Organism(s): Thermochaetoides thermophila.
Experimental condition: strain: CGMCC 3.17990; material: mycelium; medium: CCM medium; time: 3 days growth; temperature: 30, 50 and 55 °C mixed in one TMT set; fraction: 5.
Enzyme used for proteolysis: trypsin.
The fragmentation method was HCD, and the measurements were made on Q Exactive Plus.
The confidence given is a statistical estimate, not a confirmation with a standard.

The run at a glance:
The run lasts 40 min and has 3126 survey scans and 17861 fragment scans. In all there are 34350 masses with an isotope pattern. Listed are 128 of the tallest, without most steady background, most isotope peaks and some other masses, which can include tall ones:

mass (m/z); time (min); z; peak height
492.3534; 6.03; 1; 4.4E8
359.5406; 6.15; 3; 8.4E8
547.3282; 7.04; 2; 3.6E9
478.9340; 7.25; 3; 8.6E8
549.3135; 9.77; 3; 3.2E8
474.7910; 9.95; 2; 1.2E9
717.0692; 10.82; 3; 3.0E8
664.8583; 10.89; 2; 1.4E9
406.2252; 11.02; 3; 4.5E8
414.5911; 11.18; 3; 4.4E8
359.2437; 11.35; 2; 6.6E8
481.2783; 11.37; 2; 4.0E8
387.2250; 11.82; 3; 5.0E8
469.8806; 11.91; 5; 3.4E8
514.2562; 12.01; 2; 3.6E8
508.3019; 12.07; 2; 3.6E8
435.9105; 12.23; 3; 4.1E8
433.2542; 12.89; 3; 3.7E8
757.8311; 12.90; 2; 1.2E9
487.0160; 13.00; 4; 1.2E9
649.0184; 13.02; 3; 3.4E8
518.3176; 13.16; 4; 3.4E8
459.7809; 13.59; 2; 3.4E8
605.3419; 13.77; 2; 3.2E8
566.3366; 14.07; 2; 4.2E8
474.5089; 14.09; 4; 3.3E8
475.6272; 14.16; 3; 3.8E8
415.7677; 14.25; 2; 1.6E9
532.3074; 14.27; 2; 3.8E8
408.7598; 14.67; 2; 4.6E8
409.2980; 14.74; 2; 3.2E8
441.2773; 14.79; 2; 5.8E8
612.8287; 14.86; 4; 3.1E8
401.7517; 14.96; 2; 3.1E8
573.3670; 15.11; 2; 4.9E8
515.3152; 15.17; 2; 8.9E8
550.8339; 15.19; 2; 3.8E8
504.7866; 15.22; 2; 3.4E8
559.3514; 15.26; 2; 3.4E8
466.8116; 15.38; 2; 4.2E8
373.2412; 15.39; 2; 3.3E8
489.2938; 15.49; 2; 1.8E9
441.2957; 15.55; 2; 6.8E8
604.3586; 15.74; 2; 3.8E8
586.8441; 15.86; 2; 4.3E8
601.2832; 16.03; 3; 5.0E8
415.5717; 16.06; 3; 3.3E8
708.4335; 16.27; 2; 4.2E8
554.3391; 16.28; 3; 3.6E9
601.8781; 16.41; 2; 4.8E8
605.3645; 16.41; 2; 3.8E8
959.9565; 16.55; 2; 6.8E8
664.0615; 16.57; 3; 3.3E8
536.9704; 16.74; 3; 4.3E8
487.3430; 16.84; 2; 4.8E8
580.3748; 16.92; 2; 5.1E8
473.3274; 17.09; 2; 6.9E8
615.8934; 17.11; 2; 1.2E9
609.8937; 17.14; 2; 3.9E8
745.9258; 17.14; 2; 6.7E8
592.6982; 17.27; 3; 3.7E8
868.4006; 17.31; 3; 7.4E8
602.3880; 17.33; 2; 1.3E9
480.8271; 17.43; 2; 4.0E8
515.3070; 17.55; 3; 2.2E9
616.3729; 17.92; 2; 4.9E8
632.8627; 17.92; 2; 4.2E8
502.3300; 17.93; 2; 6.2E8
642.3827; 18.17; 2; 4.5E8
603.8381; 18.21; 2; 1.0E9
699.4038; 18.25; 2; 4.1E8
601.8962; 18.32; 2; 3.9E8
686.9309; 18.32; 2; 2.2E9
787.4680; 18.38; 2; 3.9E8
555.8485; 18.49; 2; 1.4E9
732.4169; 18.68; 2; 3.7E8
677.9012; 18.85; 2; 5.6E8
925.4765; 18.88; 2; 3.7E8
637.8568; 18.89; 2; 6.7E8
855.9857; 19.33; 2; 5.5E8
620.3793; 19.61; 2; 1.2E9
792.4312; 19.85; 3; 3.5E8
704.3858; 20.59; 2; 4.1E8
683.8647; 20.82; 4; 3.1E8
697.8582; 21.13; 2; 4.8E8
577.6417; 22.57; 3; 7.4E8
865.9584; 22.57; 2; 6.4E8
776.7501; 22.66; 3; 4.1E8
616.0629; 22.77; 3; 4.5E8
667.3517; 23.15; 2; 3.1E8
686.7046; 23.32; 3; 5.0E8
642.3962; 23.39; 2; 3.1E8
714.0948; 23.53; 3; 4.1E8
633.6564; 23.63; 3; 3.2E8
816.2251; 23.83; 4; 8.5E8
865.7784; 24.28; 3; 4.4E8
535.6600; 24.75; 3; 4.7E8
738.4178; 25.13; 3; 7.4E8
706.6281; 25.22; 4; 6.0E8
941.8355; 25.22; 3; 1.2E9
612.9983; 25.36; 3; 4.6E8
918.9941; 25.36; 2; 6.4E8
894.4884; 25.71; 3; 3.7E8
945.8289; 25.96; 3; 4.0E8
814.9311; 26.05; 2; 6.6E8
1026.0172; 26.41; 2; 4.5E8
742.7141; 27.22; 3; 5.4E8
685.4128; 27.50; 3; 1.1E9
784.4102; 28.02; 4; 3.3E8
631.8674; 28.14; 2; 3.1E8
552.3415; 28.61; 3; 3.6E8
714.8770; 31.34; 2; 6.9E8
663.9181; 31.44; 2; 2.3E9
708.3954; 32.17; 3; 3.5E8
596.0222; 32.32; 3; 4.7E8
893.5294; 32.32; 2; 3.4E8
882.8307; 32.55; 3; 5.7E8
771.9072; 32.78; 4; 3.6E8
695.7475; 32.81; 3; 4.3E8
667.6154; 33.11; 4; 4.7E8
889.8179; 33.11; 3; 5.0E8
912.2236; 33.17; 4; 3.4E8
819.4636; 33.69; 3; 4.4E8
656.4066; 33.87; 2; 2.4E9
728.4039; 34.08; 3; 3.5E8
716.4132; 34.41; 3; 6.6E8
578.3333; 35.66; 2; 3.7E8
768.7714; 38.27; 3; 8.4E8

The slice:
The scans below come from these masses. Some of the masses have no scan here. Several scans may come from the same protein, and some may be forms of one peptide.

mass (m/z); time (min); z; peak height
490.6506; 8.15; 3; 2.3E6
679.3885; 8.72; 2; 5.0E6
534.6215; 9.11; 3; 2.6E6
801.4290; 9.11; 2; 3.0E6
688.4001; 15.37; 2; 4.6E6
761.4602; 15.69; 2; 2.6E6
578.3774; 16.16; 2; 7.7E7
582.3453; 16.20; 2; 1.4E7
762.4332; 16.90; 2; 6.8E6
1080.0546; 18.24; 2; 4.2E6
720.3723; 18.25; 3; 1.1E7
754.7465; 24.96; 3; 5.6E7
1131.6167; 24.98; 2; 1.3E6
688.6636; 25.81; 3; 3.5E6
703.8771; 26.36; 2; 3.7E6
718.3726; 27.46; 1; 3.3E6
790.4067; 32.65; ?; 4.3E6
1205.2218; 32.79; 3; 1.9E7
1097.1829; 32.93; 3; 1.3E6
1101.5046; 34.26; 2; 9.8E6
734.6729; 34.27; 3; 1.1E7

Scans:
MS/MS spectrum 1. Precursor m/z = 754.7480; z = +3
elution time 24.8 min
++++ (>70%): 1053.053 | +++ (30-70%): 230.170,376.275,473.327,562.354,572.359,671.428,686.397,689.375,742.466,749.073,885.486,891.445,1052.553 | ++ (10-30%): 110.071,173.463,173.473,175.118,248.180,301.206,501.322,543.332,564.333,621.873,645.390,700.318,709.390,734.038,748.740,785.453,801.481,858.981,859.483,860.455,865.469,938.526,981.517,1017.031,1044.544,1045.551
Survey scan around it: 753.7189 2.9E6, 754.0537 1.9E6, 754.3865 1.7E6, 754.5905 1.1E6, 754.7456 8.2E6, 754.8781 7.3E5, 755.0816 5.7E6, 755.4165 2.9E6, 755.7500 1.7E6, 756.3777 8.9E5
Likeliest peptide: [TMT6plex]-AIELNDK[TMT6plex]EPTFWANR, 0.99
Annotation: 175.118 = y1; 230.170 = intact tag; 301.206 = b1; 543.332 = b3; 621.873 = b7²⁺; 686.397 = b8²⁺; 689.375 = y9²⁺; 748.740 = precursor-H2O³⁺; 749.073 = precursor-NH3³⁺; 785.453 = b10²⁺; 858.981 = b11²⁺; 859.483 = b11²⁺+i; 860.455 = y12²⁺; 885.486 = b6; 891.445 = y7; 981.517 = y14²⁺

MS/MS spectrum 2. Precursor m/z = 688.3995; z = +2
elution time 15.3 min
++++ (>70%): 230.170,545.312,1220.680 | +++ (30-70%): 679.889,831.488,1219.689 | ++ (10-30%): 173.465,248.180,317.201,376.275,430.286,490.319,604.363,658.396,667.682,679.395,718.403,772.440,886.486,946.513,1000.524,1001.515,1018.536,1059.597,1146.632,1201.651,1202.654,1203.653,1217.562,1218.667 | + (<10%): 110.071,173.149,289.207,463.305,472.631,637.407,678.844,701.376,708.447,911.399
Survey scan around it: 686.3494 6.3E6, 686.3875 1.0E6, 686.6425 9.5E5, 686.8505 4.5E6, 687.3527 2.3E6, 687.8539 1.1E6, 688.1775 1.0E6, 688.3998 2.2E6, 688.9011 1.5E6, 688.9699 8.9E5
Likeliest peptide: [TMT6plex]-SLDINNNK[TMT6plex], 0.99
Annotation: 230.170 = intact tag; 289.207 = a1; 317.201 = b1; 376.275 = y1; 430.286 = b2; 490.319 = y2; 545.312 = b3; 604.363 = y3; 658.396 = b4; 679.395 = precursor-H2O²⁺; 679.889 = precursor-NH3²⁺; 701.376 = y4-NH3; 718.403 = y4; 772.440 = b5; 831.488 = y5; 886.486 = b6; 946.513 = y6; 1000.524 = b7; 1059.597 = y7

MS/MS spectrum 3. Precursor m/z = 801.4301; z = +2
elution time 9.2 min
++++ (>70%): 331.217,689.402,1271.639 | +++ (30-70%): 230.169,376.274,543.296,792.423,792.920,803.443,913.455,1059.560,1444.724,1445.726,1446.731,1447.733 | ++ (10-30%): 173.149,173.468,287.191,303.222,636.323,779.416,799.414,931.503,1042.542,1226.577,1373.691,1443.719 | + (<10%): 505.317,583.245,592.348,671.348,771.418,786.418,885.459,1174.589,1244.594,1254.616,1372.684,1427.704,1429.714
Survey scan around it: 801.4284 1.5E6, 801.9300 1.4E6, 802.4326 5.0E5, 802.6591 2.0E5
Likeliest peptide: [TMT6plex]-TPDQQNPSEK[TMT6plex], 0.99
Annotation: 230.169 = intact tag; 303.222 = a1; 331.217 = b1; 376.274 = y1; 505.317 = y2; 543.296 = b3; 583.245 = int(PDQQN); 592.348 = y3; 636.323 = y9²⁺; 671.348 = b4; 689.402 = y4; 771.418 = a5; 786.418 = y5-NH3; 792.423 = precursor-H2O²⁺; 792.920 = precursor-NH3²⁺; 799.414 = b5; 803.443 = y5; 885.459 = a6; 913.455 = b6; 931.503 = y6; 1042.542 = y7-NH3; 1059.560 = y7; 1174.589 = y8; 1226.577 = b9; 1254.616 = y9-NH3; 1271.639 = y9

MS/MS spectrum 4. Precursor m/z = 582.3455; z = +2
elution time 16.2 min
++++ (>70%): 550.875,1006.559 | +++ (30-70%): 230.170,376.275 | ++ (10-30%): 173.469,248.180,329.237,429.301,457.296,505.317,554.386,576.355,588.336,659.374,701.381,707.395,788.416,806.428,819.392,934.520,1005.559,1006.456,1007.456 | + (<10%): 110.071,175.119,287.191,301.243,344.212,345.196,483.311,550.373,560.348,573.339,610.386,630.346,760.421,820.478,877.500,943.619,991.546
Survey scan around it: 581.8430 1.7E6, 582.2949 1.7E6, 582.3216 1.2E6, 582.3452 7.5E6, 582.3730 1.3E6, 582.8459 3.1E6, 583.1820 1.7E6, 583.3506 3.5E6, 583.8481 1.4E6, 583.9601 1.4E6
Likeliest peptide: [TMT6plex]-GGLMAEK[TMT6plex], 0.99
Annotation: 230.170 = intact tag; 287.191 = b1; 344.212 = b2; 345.196 = y4-H2O²⁺; 376.275 = y1; 429.301 = a3; 457.296 = b3; 505.317 = y2; 573.339 = precursor-H2O²⁺; 576.355 = y3; 588.336 = b4; 659.374 = b5; 707.395 = y4; 760.421 = a6; 788.416 = b6; 820.478 = y5; 877.500 = y6

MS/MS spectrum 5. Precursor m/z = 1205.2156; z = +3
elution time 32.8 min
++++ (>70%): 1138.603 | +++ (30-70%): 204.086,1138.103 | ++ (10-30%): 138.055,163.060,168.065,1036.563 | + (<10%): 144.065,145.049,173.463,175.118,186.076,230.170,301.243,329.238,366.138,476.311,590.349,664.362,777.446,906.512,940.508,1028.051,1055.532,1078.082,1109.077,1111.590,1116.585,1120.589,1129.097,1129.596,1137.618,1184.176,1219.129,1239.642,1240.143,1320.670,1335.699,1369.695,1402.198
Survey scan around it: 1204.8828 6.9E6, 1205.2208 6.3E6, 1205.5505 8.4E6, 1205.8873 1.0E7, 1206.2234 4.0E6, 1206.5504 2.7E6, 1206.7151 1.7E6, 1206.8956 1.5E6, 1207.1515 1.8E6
Likeliest peptide: [TMT6plex]-VFN[Glycan:HexNAc2Hex7]ISNLDYITSSTLR picked at isotope +1, 0.90
Annotation: 138.055 = oxonium HexNAc fragment; 144.065 = oxonium HexNAc fragment; 168.065 = oxonium HexNAc-2H2O; 175.118 = y1; 186.076 = oxonium HexNAc-H2O; 204.086 = oxonium HexNAc; 230.170 = intact tag; 301.243 = a1; 329.238 = b1; 366.138 = oxonium HexHexNAc; 476.311 = b2; 590.349 = b3; 664.362 = y6; 777.446 = y7; 940.508 = y8; 1036.563 = Y0²⁺; 1055.532 = y9; 1138.103 = Y1²⁺; 1138.603 = Y1²⁺+i; 1239.642 = Y2²⁺; 1240.143 = Y2²⁺+i; 1320.670 = Y3²⁺; 1369.695 = y12

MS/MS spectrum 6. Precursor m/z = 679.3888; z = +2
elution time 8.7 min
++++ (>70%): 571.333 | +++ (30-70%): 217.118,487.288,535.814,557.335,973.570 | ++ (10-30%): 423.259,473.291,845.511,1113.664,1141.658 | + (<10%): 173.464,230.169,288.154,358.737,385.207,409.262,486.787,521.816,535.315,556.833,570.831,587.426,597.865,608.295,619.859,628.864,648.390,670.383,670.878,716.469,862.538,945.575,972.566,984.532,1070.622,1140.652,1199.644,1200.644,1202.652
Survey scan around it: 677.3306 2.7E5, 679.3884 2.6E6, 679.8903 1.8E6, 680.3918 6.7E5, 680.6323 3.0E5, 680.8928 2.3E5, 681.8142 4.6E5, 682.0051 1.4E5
Likeliest peptide: [TMT6plex]-K[TMT6plex]EEQPAPT, 0.99
Annotation: 217.118 = y2; 230.169 = intact tag; 288.154 = y3; 385.207 = y4; 487.288 = b4²⁺; 535.814 = b5²⁺; 571.333 = b6²⁺; 587.426 = b1; 619.859 = b7²⁺; 670.383 = precursor-H2O²⁺; 670.878 = precursor-NH3²⁺; 716.469 = b2; 845.511 = b3; 945.575 = a4; 973.570 = b4; 1070.622 = b5; 1113.664 = a6; 1141.658 = b6

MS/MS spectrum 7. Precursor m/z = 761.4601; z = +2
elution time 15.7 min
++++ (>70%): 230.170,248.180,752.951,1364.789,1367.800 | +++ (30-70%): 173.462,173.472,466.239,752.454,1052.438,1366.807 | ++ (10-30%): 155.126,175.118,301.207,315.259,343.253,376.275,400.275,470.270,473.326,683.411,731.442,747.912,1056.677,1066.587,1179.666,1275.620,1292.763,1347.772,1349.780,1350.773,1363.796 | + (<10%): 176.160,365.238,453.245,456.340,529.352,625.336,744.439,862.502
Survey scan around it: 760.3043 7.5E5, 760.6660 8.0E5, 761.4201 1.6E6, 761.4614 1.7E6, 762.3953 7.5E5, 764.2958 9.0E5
Likeliest peptide: [TMT6plex]-IIK[TMT6plex]NEGFSR, 0.98
Annotation: 175.118 = y1; 230.170 = intact tag; 315.259 = a1; 343.253 = b1; 456.340 = b2; 466.239 = y4; 752.454 = precursor-H2O²⁺; 752.951 = precursor-NH3²⁺; 1056.677 = b5; 1066.587 = y7; 1179.666 = y8

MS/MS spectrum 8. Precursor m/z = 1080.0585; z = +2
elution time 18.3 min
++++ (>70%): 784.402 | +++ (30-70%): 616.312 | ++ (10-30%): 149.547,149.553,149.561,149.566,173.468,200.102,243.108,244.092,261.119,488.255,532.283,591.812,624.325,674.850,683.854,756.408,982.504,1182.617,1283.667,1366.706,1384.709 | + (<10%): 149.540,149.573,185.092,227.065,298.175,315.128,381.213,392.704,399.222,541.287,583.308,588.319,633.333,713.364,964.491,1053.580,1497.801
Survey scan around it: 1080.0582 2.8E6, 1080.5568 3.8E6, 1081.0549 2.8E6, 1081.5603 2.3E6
Likeliest peptide: [TMT6plex]-EEQPAPTVTTTITTGAAQN, 0.90
Annotation: 200.102 = int(AQ); 243.108 = y2-H2O; 244.092 = y2-NH3; 261.119 = y2; 298.175 = int(PTV); 315.128 = y3-NH3; 399.222 = int(PTVT); 488.255 = b2; 588.319 = a3; 616.312 = b3; 713.364 = b4; 756.408 = a5; 784.402 = b5; 964.491 = b7-H2O; 982.504 = b7; 1182.617 = b9; 1283.667 = b10; 1366.706 = b11-H2O; 1384.709 = b11; 1497.801 = b12

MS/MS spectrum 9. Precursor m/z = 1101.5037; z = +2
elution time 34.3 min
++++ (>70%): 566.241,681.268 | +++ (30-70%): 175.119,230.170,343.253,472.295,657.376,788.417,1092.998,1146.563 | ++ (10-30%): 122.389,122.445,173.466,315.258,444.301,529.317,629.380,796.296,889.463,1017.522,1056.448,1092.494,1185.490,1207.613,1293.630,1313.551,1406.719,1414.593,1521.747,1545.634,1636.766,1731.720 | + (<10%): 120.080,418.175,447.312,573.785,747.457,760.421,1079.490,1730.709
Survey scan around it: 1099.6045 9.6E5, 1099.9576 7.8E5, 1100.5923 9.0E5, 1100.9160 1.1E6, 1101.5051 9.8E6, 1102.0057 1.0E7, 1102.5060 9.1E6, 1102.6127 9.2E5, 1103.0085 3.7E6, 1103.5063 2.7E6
Likeliest peptide: [TMT6plex]-LEGQMTQEFIDDMMER, 0.99
Annotation: 120.080 = immonium F; 175.119 = y1; 230.170 = intact tag; 315.258 = a1; 343.253 = b1; 418.175 = y3-NH3; 444.301 = a2; 472.295 = b2; 529.317 = b3; 566.241 = y4; 629.380 = a4; 657.376 = b4; 681.268 = y5; 760.421 = a5; 788.417 = b5; 796.296 = y6; 889.463 = b6; 1017.522 = b7; 1056.448 = y8; 1092.494 = precursor-H2O²⁺; 1092.998 = precursor-NH3²⁺; 1146.563 = b8; 1185.490 = y9; 1293.630 = b9; 1313.551 = y10; 1406.719 = b10; 1414.593 = y11; 1521.747 = b11; 1545.634 = y12; 1636.766 = b12; 1730.709 = y14; 1731.720 = y14+i

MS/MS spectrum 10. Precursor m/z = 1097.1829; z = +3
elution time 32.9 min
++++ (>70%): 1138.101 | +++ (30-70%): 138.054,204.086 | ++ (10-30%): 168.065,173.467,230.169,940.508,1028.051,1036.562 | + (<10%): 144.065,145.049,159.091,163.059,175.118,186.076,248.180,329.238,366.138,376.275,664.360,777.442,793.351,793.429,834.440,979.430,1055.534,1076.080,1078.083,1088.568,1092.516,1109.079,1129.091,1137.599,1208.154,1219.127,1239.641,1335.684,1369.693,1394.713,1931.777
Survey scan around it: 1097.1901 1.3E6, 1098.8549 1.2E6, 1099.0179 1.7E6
Likeliest peptide: [TMT6plex]-VFN[Glycan:HexNAc2Hex5]ISNLDYITSSTLR picked at isotope +1, 0.90
Annotation: 138.054 = oxonium HexNAc fragment; 144.065 = oxonium HexNAc fragment; 168.065 = oxonium HexNAc-2H2O; 175.118 = y1; 186.076 = oxonium HexNAc-H2O; 204.086 = oxonium HexNAc; 230.169 = intact tag; 329.238 = b1; 366.138 = oxonium HexHexNAc; 664.360 = y6; 777.442 = y7; 940.508 = y8; 1036.562 = Y0²⁺; 1055.534 = y9; 1138.101 = Y1²⁺; 1239.641 = Y2²⁺; 1369.693 = y12

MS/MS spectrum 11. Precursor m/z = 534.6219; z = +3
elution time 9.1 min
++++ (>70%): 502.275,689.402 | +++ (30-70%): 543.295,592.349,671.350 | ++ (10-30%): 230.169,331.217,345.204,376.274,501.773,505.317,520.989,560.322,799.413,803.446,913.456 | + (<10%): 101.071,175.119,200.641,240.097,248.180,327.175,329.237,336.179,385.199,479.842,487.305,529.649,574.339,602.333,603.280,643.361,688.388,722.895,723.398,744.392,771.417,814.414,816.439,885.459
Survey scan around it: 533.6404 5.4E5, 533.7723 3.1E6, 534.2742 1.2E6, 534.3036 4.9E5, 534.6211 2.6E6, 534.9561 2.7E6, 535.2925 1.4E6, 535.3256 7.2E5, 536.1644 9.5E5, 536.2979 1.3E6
The same neutral mass as scan 3, in a different charge state and at about the same time. The peaks in common include that scan's b4, b5, b6, y1, y2, y3, y4 and y5.
Likeliest peptide: [TMT6plex]-TPDQQNPSEK[TMT6plex], 0.99
Annotation: 101.071 = immonium Q; 230.169 = intact tag; 331.217 = b1; 345.204 = y4²⁺; 376.274 = y1; 487.305 = y2-H2O; 505.317 = y2; 543.295 = b3; 574.339 = y3-H2O; 592.349 = y3; 643.361 = a4; 671.350 = b4; 689.402 = y4; 771.417 = a5; 799.413 = b5; 803.446 = y5; 885.459 = a6; 913.456 = b6

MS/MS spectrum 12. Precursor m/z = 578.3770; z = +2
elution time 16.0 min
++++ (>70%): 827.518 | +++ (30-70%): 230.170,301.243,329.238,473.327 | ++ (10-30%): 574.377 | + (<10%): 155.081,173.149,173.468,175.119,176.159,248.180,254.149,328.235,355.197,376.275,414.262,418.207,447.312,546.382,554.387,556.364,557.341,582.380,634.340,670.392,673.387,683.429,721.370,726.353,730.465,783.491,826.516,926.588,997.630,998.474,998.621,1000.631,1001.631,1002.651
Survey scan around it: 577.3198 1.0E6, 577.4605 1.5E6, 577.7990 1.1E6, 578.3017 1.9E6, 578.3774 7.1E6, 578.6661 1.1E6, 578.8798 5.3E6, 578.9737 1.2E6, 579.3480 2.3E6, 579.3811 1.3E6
Likeliest peptide: [TMT6plex]-VPGVTPK[TMT6plex], 0.98
Annotation: 155.081 = int(PG); 230.170 = intact tag; 254.149 = int(PGV); 301.243 = a1; 329.238 = b1; 355.197 = int(PGVT); 376.275 = y1; 414.262 = y6²⁺; 473.327 = y2; 554.387 = a4; 556.364 = y3-H2O; 574.377 = y3; 582.380 = b4; 683.429 = b5; 730.465 = y5; 827.518 = y6

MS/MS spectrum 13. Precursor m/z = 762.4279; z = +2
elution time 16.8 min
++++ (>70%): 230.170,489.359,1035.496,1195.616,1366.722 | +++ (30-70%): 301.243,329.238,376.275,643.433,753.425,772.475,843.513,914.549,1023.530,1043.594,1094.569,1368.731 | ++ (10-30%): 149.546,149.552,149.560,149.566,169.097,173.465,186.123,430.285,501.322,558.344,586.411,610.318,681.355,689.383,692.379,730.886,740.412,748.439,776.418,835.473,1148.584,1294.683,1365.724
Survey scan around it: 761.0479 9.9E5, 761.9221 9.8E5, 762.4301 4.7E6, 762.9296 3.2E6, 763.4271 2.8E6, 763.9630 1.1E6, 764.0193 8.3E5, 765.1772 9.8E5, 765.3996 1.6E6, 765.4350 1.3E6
Likeliest peptide: [TMT6plex]-VTAGMSGSDIK[TMT6plex], 0.99
Annotation: 230.170 = intact tag; 301.243 = a1; 329.238 = b1; 376.275 = y1; 430.285 = b2; 489.359 = y2; 501.322 = b3; 558.344 = b4; 689.383 = b5; 748.439 = y5; 753.425 = precursor-H2O²⁺; 776.418 = b6; 835.473 = y6; 1023.530 = y8; 1035.496 = b9; 1094.569 = y9; 1148.584 = b10; 1195.616 = y10

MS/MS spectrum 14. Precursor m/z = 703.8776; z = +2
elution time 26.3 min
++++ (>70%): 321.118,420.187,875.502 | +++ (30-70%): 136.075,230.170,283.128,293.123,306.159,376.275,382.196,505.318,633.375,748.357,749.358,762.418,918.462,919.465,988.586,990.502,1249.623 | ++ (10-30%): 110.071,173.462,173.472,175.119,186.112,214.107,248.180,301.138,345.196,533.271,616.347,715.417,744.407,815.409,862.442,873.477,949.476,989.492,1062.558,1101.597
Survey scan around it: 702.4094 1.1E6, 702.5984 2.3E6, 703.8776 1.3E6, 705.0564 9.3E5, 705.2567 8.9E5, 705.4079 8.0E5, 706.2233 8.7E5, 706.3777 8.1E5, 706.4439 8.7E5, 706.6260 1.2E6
Likeliest peptide: [TMT6plex]-DISAVLSGEMR, 0.99
Annotation: 175.119 = y1; 230.170 = intact tag; 306.159 = y2; 345.196 = b1; 616.347 = b4; 715.417 = b5; 862.442 = y8; 949.476 = y9; 1062.558 = y10; 1101.597 = b9

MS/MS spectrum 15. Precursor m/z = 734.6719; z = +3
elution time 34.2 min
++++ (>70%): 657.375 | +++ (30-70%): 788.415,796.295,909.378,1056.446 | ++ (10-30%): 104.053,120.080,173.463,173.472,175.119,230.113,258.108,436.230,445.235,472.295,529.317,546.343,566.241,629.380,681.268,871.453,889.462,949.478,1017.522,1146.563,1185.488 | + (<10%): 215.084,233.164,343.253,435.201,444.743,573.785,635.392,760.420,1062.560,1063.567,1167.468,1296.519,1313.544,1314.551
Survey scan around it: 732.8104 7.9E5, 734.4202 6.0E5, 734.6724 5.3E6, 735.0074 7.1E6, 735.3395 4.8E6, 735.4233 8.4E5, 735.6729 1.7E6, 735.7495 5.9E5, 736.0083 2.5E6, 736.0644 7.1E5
Same neutral mass as scan 9, in a different charge state and at about the same time. Shared peaks include scan 9's b8, y1, y4, y5, y6, y8, y9 and y10.
Likeliest peptide: [TMT6plex]-LEGQMTQEFIDDMMER, 0.99
Annotation: 104.053 = immonium M; 120.080 = immonium F; 175.119 = y1; 230.113 = int(TQ); 258.108 = int(QE); 343.253 = b1; 435.201 = y3; 472.295 = b2; 529.317 = b3; 566.241 = y4; 629.380 = a4; 657.375 = b4; 681.268 = y5; 760.420 = a5; 788.415 = b5; 796.295 = y6; 871.453 = b6-H2O; 889.462 = b6; 909.378 = y7; 1017.522 = b7; 1056.446 = y8; 1146.563 = b8; 1167.468 = y9-H2O; 1185.488 = y9; 1296.519 = y10-NH3; 1313.544 = y10; 1314.551 = y10+i

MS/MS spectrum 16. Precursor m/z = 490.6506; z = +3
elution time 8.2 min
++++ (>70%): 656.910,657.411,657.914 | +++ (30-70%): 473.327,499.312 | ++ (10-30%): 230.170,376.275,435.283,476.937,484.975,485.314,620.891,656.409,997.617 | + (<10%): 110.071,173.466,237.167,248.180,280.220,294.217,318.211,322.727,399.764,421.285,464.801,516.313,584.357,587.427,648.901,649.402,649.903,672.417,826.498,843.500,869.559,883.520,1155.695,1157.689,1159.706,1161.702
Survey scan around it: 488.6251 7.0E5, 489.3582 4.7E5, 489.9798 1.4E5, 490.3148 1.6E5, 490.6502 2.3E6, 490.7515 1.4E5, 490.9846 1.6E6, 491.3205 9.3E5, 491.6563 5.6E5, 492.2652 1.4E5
Likeliest peptide: [TMT6plex]-K[TMT6plex]GPGAQPK[TMT6plex], 0.99
Annotation: 230.170 = intact tag; 237.167 = y2²⁺; 294.217 = b1²⁺; 322.727 = b2²⁺; 376.275 = y1; 399.764 = b4²⁺; 435.283 = b5²⁺; 473.327 = y2; 484.975 = precursor-NH3³⁺; 499.312 = b6²⁺; 584.357 = y3-NH3; 587.427 = b1; 672.417 = y4; 826.498 = y6; 869.559 = b5; 883.520 = y7; 997.617 = b6

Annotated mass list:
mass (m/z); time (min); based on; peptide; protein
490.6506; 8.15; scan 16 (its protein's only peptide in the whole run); [TMT6plex]-K[TMT6plex]GPGAQPK[TMT6plex]; Small ribosomal subunit protein mS33 (G0RYA5) (rests on one peptide)
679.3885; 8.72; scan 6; [TMT6plex]-K[TMT6plex]EEQPAPT; Uncharacterized protein (G0S3L0)
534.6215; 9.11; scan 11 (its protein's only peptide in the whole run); [TMT6plex]-TPDQQNPSEK[TMT6plex]; Calcium-transporting ATPase (G0SAN4) (rests on one peptide)
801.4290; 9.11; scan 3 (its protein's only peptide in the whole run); [TMT6plex]-TPDQQNPSEK[TMT6plex]; Calcium-transporting ATPase (G0SAN4) (rests on one peptide)
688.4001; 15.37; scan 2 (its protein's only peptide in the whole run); [TMT6plex]-SLDINNNK[TMT6plex]; Putative cell wall protein (G0SEF6) (rests on one peptide)
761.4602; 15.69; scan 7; [TMT6plex]-IIK[TMT6plex]NEGFSR; Putative mitochondrial 2-oxodicarboxylate carrier protein (G0SAH7)
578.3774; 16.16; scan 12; [TMT6plex]-VPGVTPK[TMT6plex]; Putative mitochondrial 2-oxodicarboxylate carrier protein (G0SAH7)
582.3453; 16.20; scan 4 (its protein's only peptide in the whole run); [TMT6plex]-GGLMAEK[TMT6plex]; Uncharacterized protein (G0S0F5) (rests on one peptide)
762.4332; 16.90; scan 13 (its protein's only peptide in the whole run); [TMT6plex]-VTAGMSGSDIK[TMT6plex]; Membrane-spanning ATPase-like protein (G0S654) (rests on one peptide)
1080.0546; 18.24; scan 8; [TMT6plex]-EEQPAPTVTTTITTGAAQN; Uncharacterized protein (G0S3L0)
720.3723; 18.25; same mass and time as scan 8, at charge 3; [TMT6plex]-EEQPAPTVTTTITTGAAQN; Uncharacterized protein (G0S3L0)
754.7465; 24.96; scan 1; [TMT6plex]-AIELNDK[TMT6plex]EPTFWANR; Serine/threonine-protein phosphatase (G0S7H5)
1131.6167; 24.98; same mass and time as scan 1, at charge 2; [TMT6plex]-AIELNDK[TMT6plex]EPTFWANR; Serine/threonine-protein phosphatase (G0S7H5)
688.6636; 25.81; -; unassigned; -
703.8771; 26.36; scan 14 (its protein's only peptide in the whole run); [TMT6plex]-DISAVLSGEMR; Phospholipid:diacylglycerol acyltransferase-like protein (G0SAZ8) (rests on one peptide)
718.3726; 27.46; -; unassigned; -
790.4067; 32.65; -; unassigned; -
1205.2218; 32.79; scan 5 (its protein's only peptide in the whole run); [TMT6plex]-VFN[Glycan:HexNAc2Hex7]ISNLDYITSSTLR picked at isotope +1; Putative cell wall protein (G0SEF6) (rests on one peptide)
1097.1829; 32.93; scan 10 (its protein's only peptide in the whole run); [TMT6plex]-VFN[Glycan:HexNAc2Hex5]ISNLDYITSSTLR picked at isotope +1; Putative cell wall protein (G0SEF6) (rests on one peptide)
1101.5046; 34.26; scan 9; [TMT6plex]-LEGQMTQEFIDDMMER; Serine/threonine-protein phosphatase (G0S7H5)
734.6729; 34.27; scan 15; [TMT6plex]-LEGQMTQEFIDDMMER; Serine/threonine-protein phosphatase (G0S7H5)

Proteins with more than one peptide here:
- Scans 1, 9 and 15: 2 peptides of Serine/threonine-protein phosphatase (CTHT_0028160, G0S7H5, Chaetomium thermophilum). These scans cover residues 184-198 and 310-325 of its 628 residues.
- Scans 2, 5 and 10: 2 peptides of Putative cell wall protein (CTHT_0063570, G0SEF6, Chaetomium thermophilum). These scans cover residues 70-85 and 155-162 of its 400 residues.
- Scans 6 and 8: 2 peptides of Uncharacterized protein (CTHT_0021640, G0S3L0, Chaetomium thermophilum). These scans cover residues 149-168 of its 168 residues.
- Scans 7 and 12: 2 peptides of Putative mitochondrial 2-oxodicarboxylate carrier protein (CTHT_0042330, G0SAH7, Chaetomium thermophilum). These scans cover residues 58-66 and 236-242 of its 299 residues.